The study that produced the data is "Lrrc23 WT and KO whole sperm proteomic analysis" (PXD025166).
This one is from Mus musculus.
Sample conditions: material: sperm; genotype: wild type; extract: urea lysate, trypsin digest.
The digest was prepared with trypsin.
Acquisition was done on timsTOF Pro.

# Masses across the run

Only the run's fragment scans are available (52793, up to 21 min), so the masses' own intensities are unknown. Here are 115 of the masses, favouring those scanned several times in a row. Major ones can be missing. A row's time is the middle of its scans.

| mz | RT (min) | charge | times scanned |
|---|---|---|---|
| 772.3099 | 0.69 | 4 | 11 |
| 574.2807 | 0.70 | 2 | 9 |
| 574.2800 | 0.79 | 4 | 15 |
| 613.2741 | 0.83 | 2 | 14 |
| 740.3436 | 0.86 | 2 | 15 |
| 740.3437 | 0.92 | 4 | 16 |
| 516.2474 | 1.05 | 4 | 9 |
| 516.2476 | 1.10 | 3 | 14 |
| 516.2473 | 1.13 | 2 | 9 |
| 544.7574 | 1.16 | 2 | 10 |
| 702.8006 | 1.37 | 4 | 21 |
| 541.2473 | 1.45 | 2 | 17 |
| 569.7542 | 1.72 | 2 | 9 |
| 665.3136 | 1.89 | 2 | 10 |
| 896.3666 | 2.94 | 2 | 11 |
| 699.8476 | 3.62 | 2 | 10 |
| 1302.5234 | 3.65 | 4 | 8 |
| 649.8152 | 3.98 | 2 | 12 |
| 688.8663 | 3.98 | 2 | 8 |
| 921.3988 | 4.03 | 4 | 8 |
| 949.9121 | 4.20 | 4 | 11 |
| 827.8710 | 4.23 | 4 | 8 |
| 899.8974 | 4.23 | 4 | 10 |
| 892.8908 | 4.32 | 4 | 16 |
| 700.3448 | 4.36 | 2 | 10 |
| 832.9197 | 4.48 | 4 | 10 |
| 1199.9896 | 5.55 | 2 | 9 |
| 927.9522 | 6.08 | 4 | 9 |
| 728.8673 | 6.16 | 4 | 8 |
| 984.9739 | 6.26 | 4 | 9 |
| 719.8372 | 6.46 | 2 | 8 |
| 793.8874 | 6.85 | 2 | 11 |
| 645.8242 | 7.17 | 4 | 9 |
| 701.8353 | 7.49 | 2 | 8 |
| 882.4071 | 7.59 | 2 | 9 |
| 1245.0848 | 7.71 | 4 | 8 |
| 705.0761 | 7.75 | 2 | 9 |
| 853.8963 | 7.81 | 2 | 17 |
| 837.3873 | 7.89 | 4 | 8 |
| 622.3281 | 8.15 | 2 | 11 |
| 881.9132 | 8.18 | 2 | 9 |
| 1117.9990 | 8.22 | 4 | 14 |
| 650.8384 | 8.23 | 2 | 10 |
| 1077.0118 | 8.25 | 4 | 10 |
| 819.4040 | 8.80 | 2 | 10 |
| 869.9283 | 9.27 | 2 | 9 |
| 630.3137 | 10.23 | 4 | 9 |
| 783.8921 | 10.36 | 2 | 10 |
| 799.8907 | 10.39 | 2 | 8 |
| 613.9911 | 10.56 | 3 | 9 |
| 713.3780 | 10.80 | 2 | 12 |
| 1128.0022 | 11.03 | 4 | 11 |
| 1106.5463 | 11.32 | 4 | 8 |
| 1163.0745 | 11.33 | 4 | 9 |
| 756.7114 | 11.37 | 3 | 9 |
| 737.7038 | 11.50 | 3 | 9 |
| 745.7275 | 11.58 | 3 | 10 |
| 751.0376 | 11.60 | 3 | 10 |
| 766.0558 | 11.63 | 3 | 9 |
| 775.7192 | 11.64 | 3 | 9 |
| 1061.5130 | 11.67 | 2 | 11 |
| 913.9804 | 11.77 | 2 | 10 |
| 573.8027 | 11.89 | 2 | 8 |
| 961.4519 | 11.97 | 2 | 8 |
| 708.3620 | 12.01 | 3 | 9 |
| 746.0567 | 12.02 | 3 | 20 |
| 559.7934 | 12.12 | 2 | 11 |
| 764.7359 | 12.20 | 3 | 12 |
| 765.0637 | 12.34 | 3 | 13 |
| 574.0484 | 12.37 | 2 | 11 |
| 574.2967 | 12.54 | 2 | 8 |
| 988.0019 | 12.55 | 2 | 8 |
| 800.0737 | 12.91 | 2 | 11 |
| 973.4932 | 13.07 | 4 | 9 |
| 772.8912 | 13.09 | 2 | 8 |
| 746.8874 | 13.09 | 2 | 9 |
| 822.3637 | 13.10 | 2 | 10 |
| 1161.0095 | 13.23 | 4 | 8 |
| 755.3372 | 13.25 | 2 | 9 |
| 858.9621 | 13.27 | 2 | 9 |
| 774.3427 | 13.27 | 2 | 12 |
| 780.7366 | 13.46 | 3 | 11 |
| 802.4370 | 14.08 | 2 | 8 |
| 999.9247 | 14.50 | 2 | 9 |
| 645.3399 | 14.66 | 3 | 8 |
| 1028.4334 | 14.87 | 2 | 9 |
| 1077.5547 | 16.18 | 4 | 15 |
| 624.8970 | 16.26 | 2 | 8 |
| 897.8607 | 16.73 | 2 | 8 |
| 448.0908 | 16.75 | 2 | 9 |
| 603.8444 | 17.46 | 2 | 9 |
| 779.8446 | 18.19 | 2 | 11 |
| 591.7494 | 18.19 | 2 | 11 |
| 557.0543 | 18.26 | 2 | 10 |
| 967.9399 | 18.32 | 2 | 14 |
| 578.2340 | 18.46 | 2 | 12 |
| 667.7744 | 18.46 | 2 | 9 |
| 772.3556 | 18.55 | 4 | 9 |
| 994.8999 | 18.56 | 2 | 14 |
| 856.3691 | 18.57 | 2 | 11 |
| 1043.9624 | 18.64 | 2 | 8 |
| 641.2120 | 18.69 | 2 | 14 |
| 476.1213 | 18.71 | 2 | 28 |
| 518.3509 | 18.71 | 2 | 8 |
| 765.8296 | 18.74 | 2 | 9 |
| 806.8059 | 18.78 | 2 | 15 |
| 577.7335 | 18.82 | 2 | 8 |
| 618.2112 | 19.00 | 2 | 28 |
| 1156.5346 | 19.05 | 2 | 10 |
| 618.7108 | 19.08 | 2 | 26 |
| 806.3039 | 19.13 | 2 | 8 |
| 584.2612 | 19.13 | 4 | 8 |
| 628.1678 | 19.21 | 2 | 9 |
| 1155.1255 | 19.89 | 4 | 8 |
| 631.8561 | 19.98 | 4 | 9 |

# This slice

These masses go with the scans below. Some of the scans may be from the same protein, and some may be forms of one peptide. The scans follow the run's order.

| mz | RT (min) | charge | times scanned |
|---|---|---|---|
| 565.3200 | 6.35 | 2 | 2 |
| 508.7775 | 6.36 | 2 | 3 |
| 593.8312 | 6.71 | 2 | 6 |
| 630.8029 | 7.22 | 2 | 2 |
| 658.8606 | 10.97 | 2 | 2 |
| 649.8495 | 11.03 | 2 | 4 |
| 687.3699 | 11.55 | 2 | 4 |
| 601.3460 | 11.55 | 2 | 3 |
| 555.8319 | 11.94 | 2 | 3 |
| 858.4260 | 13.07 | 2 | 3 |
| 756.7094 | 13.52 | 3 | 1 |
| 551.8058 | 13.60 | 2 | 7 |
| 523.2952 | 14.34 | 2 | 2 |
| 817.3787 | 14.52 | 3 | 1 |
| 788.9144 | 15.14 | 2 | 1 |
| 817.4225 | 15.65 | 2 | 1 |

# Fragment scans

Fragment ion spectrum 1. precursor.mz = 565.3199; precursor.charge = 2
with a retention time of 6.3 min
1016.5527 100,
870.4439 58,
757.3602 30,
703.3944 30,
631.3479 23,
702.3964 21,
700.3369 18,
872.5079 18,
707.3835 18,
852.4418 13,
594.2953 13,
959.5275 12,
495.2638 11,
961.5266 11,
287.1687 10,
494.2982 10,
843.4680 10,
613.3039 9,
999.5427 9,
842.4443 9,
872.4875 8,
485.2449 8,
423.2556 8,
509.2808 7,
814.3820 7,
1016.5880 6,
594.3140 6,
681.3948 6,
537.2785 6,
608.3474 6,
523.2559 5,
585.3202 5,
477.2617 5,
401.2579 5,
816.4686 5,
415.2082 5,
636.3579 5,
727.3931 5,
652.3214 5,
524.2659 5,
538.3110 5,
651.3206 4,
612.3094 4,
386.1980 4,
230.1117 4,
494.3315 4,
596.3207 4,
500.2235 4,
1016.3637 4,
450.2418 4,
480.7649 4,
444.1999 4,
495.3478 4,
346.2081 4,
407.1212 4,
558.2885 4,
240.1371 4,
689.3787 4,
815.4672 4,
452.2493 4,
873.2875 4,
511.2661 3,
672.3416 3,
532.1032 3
Peak annotations: 423.2556 [y3 +YIK], 494.2982 [y4 +A], 631.3479 [y5 +H], 702.3964 [y6 +A], 815.4672 [y7 +L], 872.5079 [y8 +G], 959.5275 [y9 +S], 1016.5527 [y10 +G], 636.3579 [b7], 707.3835 [b8 +A], 870.4439 [b9 +Y], 477.2617 [y4-NH3], 999.5427 [y10-NH3], 240.1371 [b3-H2O], 689.3787 [b8-H2O], 852.4418 [b9-H2O], 608.3474 [a7]
Candidates:
#1 IGSGLAHAYIK - 0.99

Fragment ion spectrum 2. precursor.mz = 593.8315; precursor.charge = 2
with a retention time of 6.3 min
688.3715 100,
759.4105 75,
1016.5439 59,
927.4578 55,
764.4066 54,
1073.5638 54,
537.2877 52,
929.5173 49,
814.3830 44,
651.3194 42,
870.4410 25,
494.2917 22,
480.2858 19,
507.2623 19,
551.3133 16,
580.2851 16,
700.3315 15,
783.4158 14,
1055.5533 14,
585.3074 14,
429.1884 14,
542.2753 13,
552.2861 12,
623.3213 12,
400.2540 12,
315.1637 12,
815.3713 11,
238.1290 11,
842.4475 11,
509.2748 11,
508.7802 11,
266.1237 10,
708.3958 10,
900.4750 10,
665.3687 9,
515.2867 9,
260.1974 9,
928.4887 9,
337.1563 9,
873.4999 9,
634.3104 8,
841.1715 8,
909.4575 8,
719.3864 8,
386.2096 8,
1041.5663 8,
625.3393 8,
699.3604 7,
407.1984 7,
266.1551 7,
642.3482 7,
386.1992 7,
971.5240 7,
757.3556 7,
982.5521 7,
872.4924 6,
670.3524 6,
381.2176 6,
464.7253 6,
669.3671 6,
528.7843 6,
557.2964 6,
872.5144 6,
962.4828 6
Against scan 1, this peptide measures about 57.02 Da heavier. Recurring here: scan 1's y4. Shifted by that mass: that scan's b8 to 764.4066, b9 to 927.4578, y5 to 688.3715, y6 to 759.4105, y7 to 872.4924.
Peak annotations: 260.1974 [y2 +IK], 494.2917 [y4 +AY], 688.3715 [y5 +H[Carbamidomethyl]], 759.4105 [y6 +A], 872.4924 [y7 +L], 929.5173 [y8 +G], 1016.5439 [y9 +S], 508.7802 [y9²⁺], 1073.5638 [y10 +G], 537.2877 [y10²⁺], 315.1637 [b4], 764.4066 [b8], 927.4578 [b9 +Y], 1055.5533 [y10-H2O], 909.4575 [b9-H2O], 585.3074 [precursor-NH3²⁺], 238.1290 [internal-AH[Carbamidomethyl]-CO], 266.1237 [internal-AH[Carbamidomethyl]], 429.1884 [internal-H[Carbamidomethyl]AY]
Candidates:
#1 IGSGLAH[Carbamidomethyl]AYIK - 0.70
#2 something unlisted - 0.30

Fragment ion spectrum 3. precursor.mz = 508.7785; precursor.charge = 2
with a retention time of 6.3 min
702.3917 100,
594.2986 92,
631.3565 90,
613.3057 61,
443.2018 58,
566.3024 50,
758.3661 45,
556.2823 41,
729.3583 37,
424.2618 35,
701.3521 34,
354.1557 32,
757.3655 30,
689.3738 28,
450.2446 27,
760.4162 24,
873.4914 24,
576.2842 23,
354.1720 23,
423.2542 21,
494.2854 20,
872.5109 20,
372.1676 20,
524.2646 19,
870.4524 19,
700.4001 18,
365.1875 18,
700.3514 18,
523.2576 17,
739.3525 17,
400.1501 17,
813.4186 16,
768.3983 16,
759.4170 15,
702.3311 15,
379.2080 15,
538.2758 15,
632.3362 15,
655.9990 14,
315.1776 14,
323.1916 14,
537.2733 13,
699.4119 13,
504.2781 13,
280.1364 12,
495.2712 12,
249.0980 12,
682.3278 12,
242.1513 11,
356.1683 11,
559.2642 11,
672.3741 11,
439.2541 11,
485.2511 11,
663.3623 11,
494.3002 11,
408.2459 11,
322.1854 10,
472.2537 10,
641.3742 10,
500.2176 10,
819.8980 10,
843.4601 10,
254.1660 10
Against scan 1, this peptide measures about 113.08 Da lighter. Recurring here: scan 1's y3, y4, y5, y6 and y8. Shifted by that mass: that scan's b8 to 594.2986 (b7 here), b9 to 757.3655 (b8 here).
Peak annotations: 423.2542 [y3 +YIK], 494.3002 [y4 +A], 631.3565 [y5 +H], 702.3917 [y6 +A], 408.2459 [y7²⁺ +L], 872.5109 [y8 +G], 523.2576 [b6], 594.2986 [b7 +A], 757.3655 [b8 +Y], 870.4524 [b9 +I], 576.2842 [b7-H2O], 739.3525 [b8-H2O], 495.2712 [a6], 566.3024 [a7], 242.1513 [internal-GLA], 322.1854 [internal-LAH], 372.1676 [internal-HAY], 379.2080 [internal-GLAH], 443.2018 [internal-AHAY], 485.2511 [internal-HAYI]
Candidates:
#1 GSGLAHAYIK - 0.99

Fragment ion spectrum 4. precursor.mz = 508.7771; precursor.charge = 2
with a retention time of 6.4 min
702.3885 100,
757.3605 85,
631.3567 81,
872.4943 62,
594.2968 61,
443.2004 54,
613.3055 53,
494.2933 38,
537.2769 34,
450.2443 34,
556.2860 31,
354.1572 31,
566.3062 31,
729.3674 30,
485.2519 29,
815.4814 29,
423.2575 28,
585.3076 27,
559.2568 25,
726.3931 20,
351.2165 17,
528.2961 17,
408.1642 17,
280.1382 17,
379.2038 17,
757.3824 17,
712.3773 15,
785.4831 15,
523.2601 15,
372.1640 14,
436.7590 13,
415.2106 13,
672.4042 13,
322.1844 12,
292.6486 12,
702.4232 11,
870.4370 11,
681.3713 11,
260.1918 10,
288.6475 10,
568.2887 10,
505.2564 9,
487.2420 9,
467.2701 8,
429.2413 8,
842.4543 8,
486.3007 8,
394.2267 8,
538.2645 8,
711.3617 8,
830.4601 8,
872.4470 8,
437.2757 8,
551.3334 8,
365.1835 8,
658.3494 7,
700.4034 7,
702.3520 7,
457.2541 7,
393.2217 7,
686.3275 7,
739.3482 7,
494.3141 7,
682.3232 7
The same precursor as scan 3 and at about the same time. Recurring here: scan 3's b7, b8, b9, y3, y4, y5, y6 and y8.
Peak annotations: 260.1918 [y2 +IK], 423.2575 [y3 +Y], 494.2933 [y4 +A], 631.3567 [y5 +H], 702.3885 [y6 +A], 815.4814 [y7 +L], 872.4943 [y8 +G], 436.7590 [y8²⁺], 523.2601 [b6], 594.2968 [b7 +A], 757.3605 [b8 +Y], 870.4370 [b9 +I], 505.2564 [b6-H2O], 288.6475 [b7-H2O²⁺], 739.3482 [b8-H2O], 566.3062 [a7], 729.3674 [a8], 280.1382 [internal-AHA], 322.1844 [internal-LAH], 372.1640 [internal-HAY], 379.2038 [internal-GLAH], 393.2217 [internal-LAHA], 443.2004 [internal-AHAY], 485.2519 [internal-HAYI]
Candidates:
#1 GSGLAHAYIK - 0.99

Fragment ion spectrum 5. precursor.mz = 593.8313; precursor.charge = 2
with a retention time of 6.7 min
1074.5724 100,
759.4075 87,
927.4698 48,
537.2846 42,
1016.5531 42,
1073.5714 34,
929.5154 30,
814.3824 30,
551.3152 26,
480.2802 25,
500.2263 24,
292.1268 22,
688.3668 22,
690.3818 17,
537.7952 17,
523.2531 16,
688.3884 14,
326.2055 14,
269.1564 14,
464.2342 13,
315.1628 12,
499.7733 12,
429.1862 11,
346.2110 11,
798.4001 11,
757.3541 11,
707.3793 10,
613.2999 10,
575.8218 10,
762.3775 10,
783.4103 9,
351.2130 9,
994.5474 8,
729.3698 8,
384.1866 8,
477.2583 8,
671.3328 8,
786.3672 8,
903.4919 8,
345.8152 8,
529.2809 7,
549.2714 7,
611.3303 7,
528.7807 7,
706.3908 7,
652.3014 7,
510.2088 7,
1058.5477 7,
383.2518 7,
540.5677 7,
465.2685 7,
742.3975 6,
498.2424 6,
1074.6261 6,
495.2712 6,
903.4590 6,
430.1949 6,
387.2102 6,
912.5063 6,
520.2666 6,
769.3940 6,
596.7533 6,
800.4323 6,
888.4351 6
Peak annotations: none made
Candidates: not identified

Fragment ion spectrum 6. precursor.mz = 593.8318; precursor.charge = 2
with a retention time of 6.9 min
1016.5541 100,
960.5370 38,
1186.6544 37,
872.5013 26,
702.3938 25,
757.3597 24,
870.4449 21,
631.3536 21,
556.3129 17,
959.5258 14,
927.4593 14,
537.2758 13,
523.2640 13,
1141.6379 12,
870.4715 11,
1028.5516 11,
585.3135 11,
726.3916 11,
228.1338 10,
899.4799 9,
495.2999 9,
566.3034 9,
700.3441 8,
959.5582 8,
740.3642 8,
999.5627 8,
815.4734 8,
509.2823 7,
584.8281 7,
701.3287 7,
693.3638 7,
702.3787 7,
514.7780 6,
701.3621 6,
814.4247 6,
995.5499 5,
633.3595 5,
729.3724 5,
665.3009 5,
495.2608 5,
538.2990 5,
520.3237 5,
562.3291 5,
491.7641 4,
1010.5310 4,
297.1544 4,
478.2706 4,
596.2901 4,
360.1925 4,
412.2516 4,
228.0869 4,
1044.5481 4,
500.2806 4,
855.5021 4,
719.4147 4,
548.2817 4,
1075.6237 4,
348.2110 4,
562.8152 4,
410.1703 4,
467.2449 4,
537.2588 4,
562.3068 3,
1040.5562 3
Against scan 1, this peptide measures about 57.02 Da heavier. Shared peaks include scan 1's y5, y6, y7, y8, y9 and y10. Shifted by that mass: scan 1's b9 to 927.4593.
Peak annotations: 631.3536 [y5], 702.3938 [y6 +A], 815.4734 [y7 +L], 872.5013 [y8 +G], 959.5258 [y9 +S], 1016.5541 [y10 +G], 228.1338 [b2 +[Carbamidomethyl]-IG], 556.3129 [b6], 693.3638 [b7 +H], 927.4593 [b9 +AY], 1040.5562 [b10 +I], 297.1544 [b3-H2O], 538.2990 [b6-H2O], 584.8281 [precursor-H2O²⁺], 585.3135 [precursor-NH3²⁺], 1186.6544 [precursor]
Candidates:
#1 [Carbamidomethyl]-IGSGLAHAYIK - 0.75
#2 something unlisted - 0.25

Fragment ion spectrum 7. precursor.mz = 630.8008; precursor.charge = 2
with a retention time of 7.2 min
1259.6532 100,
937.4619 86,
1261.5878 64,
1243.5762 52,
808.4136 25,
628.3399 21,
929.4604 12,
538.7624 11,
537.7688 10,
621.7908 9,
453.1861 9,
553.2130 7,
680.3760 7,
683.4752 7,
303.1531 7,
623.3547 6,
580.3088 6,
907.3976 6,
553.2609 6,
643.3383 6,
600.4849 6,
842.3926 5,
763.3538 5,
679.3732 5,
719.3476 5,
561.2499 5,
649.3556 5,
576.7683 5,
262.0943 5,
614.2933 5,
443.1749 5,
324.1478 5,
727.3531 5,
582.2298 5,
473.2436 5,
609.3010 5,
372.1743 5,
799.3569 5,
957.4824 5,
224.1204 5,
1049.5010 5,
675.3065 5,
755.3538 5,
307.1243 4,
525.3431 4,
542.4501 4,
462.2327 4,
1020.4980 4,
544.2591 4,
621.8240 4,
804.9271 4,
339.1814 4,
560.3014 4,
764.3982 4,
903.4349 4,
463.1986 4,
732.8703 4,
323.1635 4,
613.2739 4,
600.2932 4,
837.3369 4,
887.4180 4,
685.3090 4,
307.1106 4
Peak annotations: 580.3088 [y4], 679.3732 [y5 +V], 808.4136 [y6 +E], 937.4619 [y7 +E], 537.7688 [y8²⁺ +H], 324.1478 [b2 +WH], 453.1861 [b3 +E], 582.2298 [b4 +E], 621.7908 [precursor-H2O²⁺]
Candidates:
#1 WHEEVEIYR - 0.99

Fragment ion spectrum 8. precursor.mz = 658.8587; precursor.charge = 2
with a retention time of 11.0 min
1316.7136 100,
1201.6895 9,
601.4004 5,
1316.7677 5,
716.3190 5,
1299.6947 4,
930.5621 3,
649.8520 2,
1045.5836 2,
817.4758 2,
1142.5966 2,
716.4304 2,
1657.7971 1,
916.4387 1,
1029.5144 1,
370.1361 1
Peak annotations: 601.4004 [y5], 716.4304 [y6 +D], 817.4758 [y7 +T], 930.5621 [y8 +L], 1045.5836 [y9 +D], 1201.6895 [y10 +R], 716.3190 [b6], 916.4387 [b8 +IS], 1029.5144 [b9 +L], 1142.5966 [b10 +L], 370.1361 [b3-NH3], 649.8520 [precursor-H2O²⁺], 1316.7136 [precursor]
Candidates:
#1 DRDLTDISLLR - 0.99

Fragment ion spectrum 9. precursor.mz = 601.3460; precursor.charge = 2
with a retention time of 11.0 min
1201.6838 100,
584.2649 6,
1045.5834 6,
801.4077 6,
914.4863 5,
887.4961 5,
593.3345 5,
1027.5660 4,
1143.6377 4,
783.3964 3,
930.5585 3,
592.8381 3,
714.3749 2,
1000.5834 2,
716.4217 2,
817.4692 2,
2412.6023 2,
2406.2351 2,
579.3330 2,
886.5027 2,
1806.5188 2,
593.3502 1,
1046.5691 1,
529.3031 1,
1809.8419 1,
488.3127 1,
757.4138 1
Against scan 8, the neutral mass is about 115.03 Da lighter. The peaks in common include scan 8's y6, y7, y8 and y9. Shifted by that mass: scan 8's b8 to 801.4077 (b7 here), b9 to 914.4863 (b8 here), b10 to 1027.5660 (b9 here).
Peak annotations: 488.3127 [y4], 716.4217 [y6 +DI], 817.4692 [y7 +T], 930.5585 [y8 +L], 1045.5834 [y9 +D], 714.3749 [b6], 801.4077 [b7 +S], 914.4863 [b8 +L], 1027.5660 [b9 +L], 584.2649 [b5-NH3], 783.3964 [b7-H2O], 592.8381 [precursor-NH3²⁺], 1201.6838 [precursor]
Candidates:
#1 RDLTDISLLR - 0.99

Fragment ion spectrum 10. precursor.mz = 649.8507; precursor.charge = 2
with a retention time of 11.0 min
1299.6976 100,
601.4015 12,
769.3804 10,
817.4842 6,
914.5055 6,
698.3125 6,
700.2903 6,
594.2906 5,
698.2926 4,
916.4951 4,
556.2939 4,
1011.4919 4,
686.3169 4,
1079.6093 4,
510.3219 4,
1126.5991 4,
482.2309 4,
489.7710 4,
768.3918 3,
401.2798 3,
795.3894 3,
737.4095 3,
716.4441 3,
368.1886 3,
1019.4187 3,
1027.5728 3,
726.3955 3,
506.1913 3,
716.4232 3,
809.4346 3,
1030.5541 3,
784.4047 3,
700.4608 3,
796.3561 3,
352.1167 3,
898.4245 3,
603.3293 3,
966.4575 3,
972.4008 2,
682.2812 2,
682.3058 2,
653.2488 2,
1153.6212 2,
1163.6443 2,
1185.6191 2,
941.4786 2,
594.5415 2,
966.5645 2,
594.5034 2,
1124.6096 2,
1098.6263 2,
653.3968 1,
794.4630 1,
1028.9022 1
Against scan 8, the neutral mass is about 18.02 Da lighter. The peaks in common include that scan's y5, y6 and y7. Moved by the same mass: that scan's b6 to 698.3125, b8 to 898.4245, b9 to 1011.4919, y9 to 1027.5728.
Peak annotations: 401.2798 [y3 +LLR], 601.4015 [y5 +IS], 716.4232 [y6 +D], 817.4842 [y7 +T], 1027.5728 [y9 +D[Dehydrated]L], 482.2309 [b4], 698.3125 [b6 +TD], 898.4245 [b8 +IS], 1011.4919 [b9 +L], 1124.6096 [b10 +L]
Candidates:
#1 DRD[Dehydrated]LTDISLLR - 0.70
#2 D[Dehydrated]RDLTDISLLR - 0.15
Positional isomers that this scan does not fully resolve.

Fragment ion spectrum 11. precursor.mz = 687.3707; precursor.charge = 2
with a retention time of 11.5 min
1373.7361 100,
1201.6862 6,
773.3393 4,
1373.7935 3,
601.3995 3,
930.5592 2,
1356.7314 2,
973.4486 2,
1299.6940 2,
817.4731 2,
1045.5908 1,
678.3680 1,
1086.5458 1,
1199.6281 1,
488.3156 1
Compared with scan 8, the neutral mass is about 57.02 Da heavier. Shared peaks include that scan's y5, y7, y8, y9 and y10. Shifted by that mass: that scan's b6 to 773.3393, b8 to 973.4486, b9 to 1086.5458, b10 to 1199.6281.
Peak annotations: 488.3156 [y4], 601.3995 [y5 +I], 817.4731 [y7 +TD], 930.5592 [y8 +L], 1045.5908 [y9 +D], 1201.6862 [y10 +R], 773.3393 [b6], 973.4486 [b8 +IS], 1086.5458 [b9 +L], 1199.6281 [b10 +L], 678.3680 [precursor-H2O²⁺], 1373.7361 [precursor]
Candidates:
#1 [Carbamidomethyl]-DRDLTDISLLR - 0.75
#2 D[Carbamidomethyl]RDLTDISLLR - 0.15
Positional isomers that this scan does not fully resolve.

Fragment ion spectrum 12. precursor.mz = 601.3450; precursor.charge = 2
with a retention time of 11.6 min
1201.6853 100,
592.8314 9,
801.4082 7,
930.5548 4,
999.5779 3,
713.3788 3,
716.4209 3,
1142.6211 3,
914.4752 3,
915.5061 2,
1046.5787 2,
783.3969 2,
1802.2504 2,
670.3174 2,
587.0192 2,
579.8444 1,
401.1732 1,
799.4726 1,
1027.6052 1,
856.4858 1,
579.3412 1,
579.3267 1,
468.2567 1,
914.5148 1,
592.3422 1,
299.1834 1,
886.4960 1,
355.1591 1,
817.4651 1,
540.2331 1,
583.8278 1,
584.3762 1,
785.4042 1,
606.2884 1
The same precursor as scan 9. The peaks in common include scan 9's b7, y6, y7 and y8.
Peak annotations: 716.4209 [y6], 817.4651 [y7 +T], 930.5548 [y8 +L], 801.4082 [b7], 584.3762 [y5-NH3], 799.4726 [y7-H2O], 468.2567 [b4-H2O], 783.3969 [b7-H2O], 592.3422 [precursor-H2O²⁺], 592.8314 [precursor-NH3²⁺], 1201.6853 [precursor]
Candidates:
#1 RDLTDISLLR - 0.90

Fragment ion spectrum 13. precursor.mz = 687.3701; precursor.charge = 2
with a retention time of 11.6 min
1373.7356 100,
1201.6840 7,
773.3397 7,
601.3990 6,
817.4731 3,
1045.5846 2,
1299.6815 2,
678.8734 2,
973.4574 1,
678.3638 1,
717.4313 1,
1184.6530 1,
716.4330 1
Compared with scan 8, this peptide measures about 57.02 Da heavier. Recurring here: that scan's y5, y6, y7, y9 and y10. Shifted by that mass: that scan's b6 to 773.3397, b8 to 973.4574.
Peak annotations: 601.3990 [y5], 716.4330 [y6 +D], 817.4731 [y7 +T], 1045.5846 [y9 +DL], 1201.6840 [y10 +R], 773.3397 [b6], 973.4574 [b8 +IS], 1184.6530 [y10-NH3], 678.3638 [precursor-H2O²⁺], 1373.7356 [precursor]
Candidates:
#1 [Carbamidomethyl]-DRDLTDISLLR - 0.80
#2 D[Carbamidomethyl]RDLTDISLLR - 0.10
Positional isomers that this scan does not fully resolve.

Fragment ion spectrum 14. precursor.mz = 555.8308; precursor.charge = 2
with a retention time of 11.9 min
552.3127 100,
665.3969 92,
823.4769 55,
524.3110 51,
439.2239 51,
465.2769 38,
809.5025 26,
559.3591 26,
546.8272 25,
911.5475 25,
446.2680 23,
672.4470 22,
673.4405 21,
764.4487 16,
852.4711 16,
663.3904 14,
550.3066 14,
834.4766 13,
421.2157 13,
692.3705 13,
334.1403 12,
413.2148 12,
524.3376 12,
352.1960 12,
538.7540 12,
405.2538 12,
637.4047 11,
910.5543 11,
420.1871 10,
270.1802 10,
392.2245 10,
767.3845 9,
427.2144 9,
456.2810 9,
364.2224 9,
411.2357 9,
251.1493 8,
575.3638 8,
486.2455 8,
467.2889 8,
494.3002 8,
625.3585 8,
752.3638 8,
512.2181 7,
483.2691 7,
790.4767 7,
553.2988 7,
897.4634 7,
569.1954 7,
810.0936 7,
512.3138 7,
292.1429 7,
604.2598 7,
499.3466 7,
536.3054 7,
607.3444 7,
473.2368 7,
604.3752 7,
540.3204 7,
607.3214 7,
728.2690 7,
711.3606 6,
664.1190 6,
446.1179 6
Peak annotations: 446.2680 [y3 +WLK], 559.3591 [y4 +L], 672.4470 [y5 +L], 809.5025 [y6 +H], 405.2538 [y6²⁺], 910.5543 [y7 +T], 512.3138 [y8²⁺ +L], 439.2239 [b4], 552.3127 [b5 +L], 665.3969 [b6 +L], 421.2157 [b4-H2O], 411.2357 [a4], 637.4047 [a6], 546.8272 [precursor-H2O²⁺], 352.1960 [internal-LTH]
Candidates:
#1 SLTHLLWLK - 0.90

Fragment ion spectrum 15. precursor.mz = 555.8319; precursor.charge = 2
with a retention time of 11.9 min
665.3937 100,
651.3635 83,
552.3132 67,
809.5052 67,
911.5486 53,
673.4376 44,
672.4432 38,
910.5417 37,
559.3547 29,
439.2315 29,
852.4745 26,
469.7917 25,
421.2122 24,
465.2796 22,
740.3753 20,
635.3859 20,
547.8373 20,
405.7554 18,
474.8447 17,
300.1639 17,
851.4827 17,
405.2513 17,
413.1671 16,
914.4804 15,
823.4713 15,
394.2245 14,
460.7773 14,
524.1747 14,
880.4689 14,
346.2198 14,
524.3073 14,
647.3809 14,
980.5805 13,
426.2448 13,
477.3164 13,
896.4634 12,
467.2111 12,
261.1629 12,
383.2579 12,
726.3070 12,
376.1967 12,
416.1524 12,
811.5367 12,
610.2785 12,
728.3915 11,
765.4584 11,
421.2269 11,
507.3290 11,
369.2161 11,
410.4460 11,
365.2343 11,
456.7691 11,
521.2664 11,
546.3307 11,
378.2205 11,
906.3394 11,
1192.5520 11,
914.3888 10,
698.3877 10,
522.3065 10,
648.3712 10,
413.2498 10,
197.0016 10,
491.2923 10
Same precursor as scan 14 and at about the same time. Recurring here: scan 14's b4, b5, b6, y4, y5, y6, y6²⁺ and y7.
Peak annotations: 559.3547 [y4], 672.4432 [y5 +L], 809.5052 [y6 +H], 405.2513 [y6²⁺], 910.5417 [y7 +T], 439.2315 [b4], 552.3132 [b5 +L], 665.3937 [b6 +L], 851.4827 [b7 +W], 426.2448 [b7²⁺], 421.2122 [b4-H2O], 647.3809 [b6-H2O], 465.2796 [internal-LTHL]
Candidates:
#1 SLTHLLWLK - 0.99

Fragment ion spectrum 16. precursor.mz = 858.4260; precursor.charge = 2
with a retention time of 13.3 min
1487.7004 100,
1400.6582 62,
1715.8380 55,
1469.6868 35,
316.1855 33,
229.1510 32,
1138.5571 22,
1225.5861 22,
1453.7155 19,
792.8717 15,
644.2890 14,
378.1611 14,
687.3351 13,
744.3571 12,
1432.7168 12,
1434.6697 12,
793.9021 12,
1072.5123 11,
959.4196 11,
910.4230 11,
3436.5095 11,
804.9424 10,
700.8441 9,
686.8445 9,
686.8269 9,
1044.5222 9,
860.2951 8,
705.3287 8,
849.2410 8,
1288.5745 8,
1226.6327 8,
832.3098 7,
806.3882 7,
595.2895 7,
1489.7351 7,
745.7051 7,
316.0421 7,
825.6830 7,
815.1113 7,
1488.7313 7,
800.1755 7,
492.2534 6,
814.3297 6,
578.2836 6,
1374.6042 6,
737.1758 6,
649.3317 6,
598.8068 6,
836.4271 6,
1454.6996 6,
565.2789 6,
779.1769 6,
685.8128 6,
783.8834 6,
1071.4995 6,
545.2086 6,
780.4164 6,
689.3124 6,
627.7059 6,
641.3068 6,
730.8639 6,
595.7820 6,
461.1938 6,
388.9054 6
Peak annotations: 229.1510 [y2 +PL], 316.1855 [y3 +S], 1138.5571 [y10], 1225.5861 [y11 +S], 1453.7155 [y13 +DI], 378.1611 [b3 +YVD], 578.2836 [b5 +IS], 1071.4995 [b9], 644.2890 [b11²⁺ +TD], 1400.6582 [b12 +I], 700.8441 [b12²⁺], 1487.7004 [b13 +S], 744.3571 [b13²⁺], 792.8717 [b14²⁺ +P], 689.3124 [b6-H2O], 1469.6868 [b13-H2O], 783.8834 [b14-H2O²⁺], 1715.8380 [precursor]
Candidates:
#1 YVDISENHITDISPL - 0.99

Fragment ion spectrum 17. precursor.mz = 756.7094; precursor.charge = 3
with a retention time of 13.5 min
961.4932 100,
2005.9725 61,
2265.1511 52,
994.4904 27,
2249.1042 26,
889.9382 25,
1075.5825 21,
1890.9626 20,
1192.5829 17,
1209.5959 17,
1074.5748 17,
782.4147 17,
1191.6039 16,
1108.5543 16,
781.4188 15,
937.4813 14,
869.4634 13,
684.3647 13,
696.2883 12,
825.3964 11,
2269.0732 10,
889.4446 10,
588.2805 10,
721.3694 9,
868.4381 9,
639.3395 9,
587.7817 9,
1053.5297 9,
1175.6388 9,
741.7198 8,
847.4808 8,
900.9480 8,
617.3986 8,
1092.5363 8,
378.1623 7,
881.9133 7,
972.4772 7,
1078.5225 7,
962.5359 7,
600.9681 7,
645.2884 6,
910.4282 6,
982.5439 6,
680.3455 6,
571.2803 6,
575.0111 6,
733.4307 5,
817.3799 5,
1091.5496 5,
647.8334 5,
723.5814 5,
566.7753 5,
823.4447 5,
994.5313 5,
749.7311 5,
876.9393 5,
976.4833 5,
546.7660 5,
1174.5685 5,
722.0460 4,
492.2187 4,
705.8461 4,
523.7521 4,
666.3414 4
Relative to scan 16, this peptide measures about 552.27 Da heavier. The peaks in common include scan 16's b3. Shifted by that mass: scan 16's y2 to 781.4188 (y7 here), y3 to 868.4381 (y8 here), y13 to 2005.9725 (y18 here).
Peak annotations: 571.2803 [y5], 684.3647 [y6 +L], 781.4188 [y7 +P], 868.4381 [y8 +S], 889.4446 [y16²⁺], 1890.9626 [y17 +I], 2005.9725 [y18 +D], 378.1623 [b3 +YVD], 937.4813 [y17-NH3²⁺], 994.4904 [y18-H2O²⁺]
Candidates:
#1 YVDISENHITDISPLNSLTH - 0.90

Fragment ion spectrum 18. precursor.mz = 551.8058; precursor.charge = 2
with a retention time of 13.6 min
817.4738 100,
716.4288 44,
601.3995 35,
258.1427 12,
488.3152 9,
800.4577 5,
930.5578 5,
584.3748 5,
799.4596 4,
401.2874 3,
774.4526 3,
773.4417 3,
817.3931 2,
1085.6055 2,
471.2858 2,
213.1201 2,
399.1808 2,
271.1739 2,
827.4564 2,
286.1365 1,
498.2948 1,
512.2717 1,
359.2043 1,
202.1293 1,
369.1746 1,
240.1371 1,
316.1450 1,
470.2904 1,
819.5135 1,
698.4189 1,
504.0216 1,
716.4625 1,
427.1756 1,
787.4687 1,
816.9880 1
Against scan 12, this peptide measures about 99.08 Da lighter. The peaks in common include scan 12's y6, y7 and y8.
Peak annotations: 401.2874 [y3 +LLR], 488.3152 [y4 +S], 601.3995 [y5 +I], 716.4288 [y6 +D], 817.4738 [y7 +T], 930.5578 [y8 +L], 286.1365 [b2 +[Carbamidomethyl]-DL], 271.1739 [y2-NH3], 471.2858 [y4-NH3], 584.3748 [y5-NH3], 698.4189 [y6-H2O], 799.4596 [y7-H2O], 800.4577 [y7-NH3], 369.1746 [b3-H2O], 258.1427 [a2]
Candidates:
#1 [Carbamidomethyl]-DLTDISLLR - 0.80
#2 D[Carbamidomethyl]LTDISLLR - 0.05
Positional isomers that this scan does not fully resolve.

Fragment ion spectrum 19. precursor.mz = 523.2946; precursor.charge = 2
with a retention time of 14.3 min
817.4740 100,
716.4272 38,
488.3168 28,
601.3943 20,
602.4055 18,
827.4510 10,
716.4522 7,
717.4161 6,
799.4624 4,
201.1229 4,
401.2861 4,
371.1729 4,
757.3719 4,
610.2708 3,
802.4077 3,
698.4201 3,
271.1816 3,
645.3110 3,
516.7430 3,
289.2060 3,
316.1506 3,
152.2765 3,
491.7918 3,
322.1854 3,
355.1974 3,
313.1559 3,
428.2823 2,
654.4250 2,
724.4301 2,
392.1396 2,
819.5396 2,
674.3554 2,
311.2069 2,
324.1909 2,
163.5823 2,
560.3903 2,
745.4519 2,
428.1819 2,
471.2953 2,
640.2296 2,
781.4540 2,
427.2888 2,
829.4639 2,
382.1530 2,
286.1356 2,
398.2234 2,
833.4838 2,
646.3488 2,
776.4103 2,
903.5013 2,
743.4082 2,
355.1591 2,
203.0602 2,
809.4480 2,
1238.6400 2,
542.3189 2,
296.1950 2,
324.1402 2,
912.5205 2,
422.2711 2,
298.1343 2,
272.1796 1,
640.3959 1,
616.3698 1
Relative to scan 12, the neutral mass is about 156.10 Da lighter. The peaks in common include that scan's y6 and y7. Shifted by that mass: that scan's b7 to 645.3110 (b6 here).
Peak annotations: 401.2861 [y3 +LLR], 488.3168 [y4 +S], 601.3943 [y5 +I], 716.4272 [y6 +D], 817.4740 [y7 +T], 645.3110 [b6], 471.2953 [y4-NH3], 698.4201 [y6-H2O], 799.4624 [y7-H2O], 201.1229 [a2], 316.1506 [internal-DIS], 427.2888 [internal-ISLL]
Candidates:
#1 DLTDISLLR - 0.98

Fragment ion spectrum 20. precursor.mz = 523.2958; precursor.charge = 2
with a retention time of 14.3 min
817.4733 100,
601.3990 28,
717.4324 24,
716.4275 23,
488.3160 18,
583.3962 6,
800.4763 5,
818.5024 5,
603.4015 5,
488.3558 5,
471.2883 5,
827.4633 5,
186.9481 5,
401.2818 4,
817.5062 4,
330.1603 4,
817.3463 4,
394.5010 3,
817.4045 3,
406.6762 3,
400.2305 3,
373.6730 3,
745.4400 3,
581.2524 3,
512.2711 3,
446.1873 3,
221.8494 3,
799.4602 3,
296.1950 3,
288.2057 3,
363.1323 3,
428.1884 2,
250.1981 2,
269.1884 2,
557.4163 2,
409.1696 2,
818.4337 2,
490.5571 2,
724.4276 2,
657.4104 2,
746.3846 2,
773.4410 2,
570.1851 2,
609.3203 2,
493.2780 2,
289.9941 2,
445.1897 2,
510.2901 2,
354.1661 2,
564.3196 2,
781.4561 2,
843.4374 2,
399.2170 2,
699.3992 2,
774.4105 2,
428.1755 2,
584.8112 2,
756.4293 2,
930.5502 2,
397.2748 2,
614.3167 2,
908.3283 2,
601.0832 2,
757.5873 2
The same precursor as scan 19 and at about the same time. Recurring here: that scan's y3, y4, y5, y6 and y7.
Peak annotations: 288.2057 [y2 +LR], 401.2818 [y3 +L], 488.3160 [y4 +S], 601.3990 [y5 +I], 716.4275 [y6 +D], 817.4733 [y7 +T], 930.5502 [y8 +L], 330.1603 [b3 +DLT], 445.1897 [b4 +D], 471.2883 [y4-NH3], 583.3962 [y5-H2O], 699.3992 [y6-NH3], 799.4602 [y7-H2O], 400.2305 [y7-H2O²⁺]
Candidates:
#1 DLTDISLLR - 0.99

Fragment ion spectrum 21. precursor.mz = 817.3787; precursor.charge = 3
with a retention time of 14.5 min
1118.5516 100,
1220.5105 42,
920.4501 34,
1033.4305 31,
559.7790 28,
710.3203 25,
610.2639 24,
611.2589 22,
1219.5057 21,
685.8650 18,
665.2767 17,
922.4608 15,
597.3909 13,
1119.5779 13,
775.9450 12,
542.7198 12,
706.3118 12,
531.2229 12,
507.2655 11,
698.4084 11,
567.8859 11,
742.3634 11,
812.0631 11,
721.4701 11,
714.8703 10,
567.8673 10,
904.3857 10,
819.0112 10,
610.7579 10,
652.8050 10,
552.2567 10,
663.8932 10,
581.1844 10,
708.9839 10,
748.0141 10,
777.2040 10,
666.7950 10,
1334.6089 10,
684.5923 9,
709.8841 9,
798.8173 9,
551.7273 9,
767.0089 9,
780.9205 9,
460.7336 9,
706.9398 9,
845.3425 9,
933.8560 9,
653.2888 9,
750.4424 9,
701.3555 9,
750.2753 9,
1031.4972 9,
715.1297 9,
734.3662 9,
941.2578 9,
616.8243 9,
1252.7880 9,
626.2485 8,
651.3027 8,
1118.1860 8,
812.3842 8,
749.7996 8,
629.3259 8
Peak annotations: 710.3203 [y6], 920.4501 [y8 +PI], 460.7336 [y8²⁺], 1118.5516 [y10 +PT], 559.7790 [y10²⁺], 904.3857 [b8], 1033.4305 [b9 +E], 1219.5057 [b10 +W], 610.2639 [b10²⁺], 666.7950 [b11²⁺ +L], 706.3118 [b12-H2O²⁺]
Candidates:
#1 KETEEASEEWLPTPITEAMMK - 0.90

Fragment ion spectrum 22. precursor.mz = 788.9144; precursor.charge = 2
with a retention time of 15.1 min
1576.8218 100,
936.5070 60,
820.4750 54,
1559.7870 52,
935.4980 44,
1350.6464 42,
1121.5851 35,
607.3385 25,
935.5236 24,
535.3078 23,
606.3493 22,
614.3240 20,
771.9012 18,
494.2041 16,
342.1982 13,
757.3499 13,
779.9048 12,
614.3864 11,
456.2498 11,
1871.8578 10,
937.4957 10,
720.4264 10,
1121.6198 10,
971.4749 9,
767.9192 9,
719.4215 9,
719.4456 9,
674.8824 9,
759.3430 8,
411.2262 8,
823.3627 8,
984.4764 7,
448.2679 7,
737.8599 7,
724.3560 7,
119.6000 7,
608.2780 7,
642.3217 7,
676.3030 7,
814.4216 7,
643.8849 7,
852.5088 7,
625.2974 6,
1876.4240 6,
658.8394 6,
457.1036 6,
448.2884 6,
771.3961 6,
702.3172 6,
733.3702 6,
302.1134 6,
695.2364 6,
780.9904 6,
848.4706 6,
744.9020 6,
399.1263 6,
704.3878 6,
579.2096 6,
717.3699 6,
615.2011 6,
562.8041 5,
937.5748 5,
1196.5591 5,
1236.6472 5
Peak annotations: 448.2679 [y4], 535.3078 [y5 +S], 606.3493 [y6 +A], 719.4215 [y7 +L], 820.4750 [y8 +T], 935.4980 [y9 +D], 1121.5851 [y10 +W], 1350.6464 [y12 +DN], 342.1982 [b3 +LLD], 456.2498 [b4 +N], 642.3217 [b5 +W], 757.3499 [b6 +D], 971.4749 [b8 +TL], 625.2974 [b5-NH3], 614.3240 [a5], 779.9048 [precursor-H2O²⁺], 1576.8218 [precursor]
Candidates:
#1 LLDNWDTLASTLSK - 0.99

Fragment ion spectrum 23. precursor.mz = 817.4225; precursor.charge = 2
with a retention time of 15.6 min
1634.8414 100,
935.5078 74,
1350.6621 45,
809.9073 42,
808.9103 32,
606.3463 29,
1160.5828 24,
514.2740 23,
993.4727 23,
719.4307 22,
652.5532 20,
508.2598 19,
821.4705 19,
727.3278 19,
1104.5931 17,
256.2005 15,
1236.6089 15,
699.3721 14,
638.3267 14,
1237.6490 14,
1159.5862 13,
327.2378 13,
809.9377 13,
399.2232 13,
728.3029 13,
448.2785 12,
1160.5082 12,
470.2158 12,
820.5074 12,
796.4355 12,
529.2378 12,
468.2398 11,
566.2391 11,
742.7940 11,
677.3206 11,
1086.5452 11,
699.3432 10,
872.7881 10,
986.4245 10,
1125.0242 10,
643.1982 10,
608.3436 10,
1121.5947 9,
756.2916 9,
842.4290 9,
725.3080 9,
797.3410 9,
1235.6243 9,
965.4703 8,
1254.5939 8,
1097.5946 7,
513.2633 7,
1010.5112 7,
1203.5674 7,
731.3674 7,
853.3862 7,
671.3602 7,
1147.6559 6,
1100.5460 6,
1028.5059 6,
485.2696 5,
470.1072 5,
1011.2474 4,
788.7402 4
Relative to scan 22, this peptide measures about 57.02 Da heavier. The peaks in common include that scan's y4, y6, y7, y9, y10 and y12. Moved by the same mass: that scan's b3 to 399.2232, b4 to 513.2633, b5 to 699.3432, b8 to 1028.5059.
Peak annotations: 448.2785 [y4], 606.3463 [y6 +AS], 719.4307 [y7 +L], 935.5078 [y9 +DT], 1121.5947 [y10 +W], 1235.6243 [y11 +N], 1350.6621 [y12 +D], 399.2232 [b3 +[Carbamidomethyl]-LLD], 513.2633 [b4 +N], 699.3432 [b5 +W], 1028.5059 [b8 +DTL], 797.3410 [b6-NH3], 1010.5112 [b8-H2O], 256.2005 [a2], 485.2696 [a4], 808.9103 [precursor-NH3²⁺], 529.2378 [internal-LDNW]
Candidates:
#1 [Carbamidomethyl]-LLDNWDTLASTLSK - 0.70
#2 something unlisted - 0.30

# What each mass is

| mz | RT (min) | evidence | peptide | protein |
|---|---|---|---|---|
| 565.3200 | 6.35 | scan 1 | IGSGLAHAYIK | Lrrc23 |
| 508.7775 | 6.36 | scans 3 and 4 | GSGLAHAYIK | Lrrc23 |
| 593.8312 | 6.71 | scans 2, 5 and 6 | [Carbamidomethyl]-IGSGLAHAYIK (uncertain) | Lrrc23, if the peptide is right |
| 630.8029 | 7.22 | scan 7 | WHEEVEIYR | APOA1 of Bos taurus, a contaminant |
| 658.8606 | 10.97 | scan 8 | DRDLTDISLLR | Lrrc23 |
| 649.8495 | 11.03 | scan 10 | DRD[Dehydrated]LTDISLLR (site uncertain) | Lrrc23 |
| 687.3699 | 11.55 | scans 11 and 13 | [Carbamidomethyl]-DRDLTDISLLR (site uncertain) | Lrrc23 |
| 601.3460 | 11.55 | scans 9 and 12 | RDLTDISLLR | Lrrc23 |
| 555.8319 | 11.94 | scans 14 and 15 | SLTHLLWLK | Lrrc23 |
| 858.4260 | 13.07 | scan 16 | YVDISENHITDISPL | Lrrc23 |
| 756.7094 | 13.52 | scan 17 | YVDISENHITDISPLNSLTH | Lrrc23 |
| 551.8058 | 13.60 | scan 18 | [Carbamidomethyl]-DLTDISLLR (site uncertain) | Lrrc23 |
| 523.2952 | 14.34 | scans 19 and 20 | DLTDISLLR | Lrrc23 |
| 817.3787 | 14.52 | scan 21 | KETEEASEEWLPTPITEAMMK | Lrrc23 |
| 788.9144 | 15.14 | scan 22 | LLDNWDTLASTLSK | APOA1 of Bos taurus, a contaminant |
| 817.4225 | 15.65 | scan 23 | [Carbamidomethyl]-LLDNWDTLASTLSK (uncertain) | APOA1 of Bos taurus, a contaminant, if the peptide is right |

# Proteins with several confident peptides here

- Scans 1, 3, 4, 8, 9, 10, 11, 12, 13, 14, 15, 16, 17, 18, 19, 20 and 21: 9 peptides of Leucine-rich repeat-containing protein 23 (Lrrc23, O35125). These scans cover residues 31-51, 60-70, 75-85 and 92-116 of its 340 residues. Scans 2 and 6 may belong here too.
- Scans 7 and 22: 2 peptides of Apolipoprotein A-I (APOA1, P15497, Bos taurus), a common contaminant. These scans cover residues 69-82 and 131-139 of its 265 residues. Scan 23 may belong here too.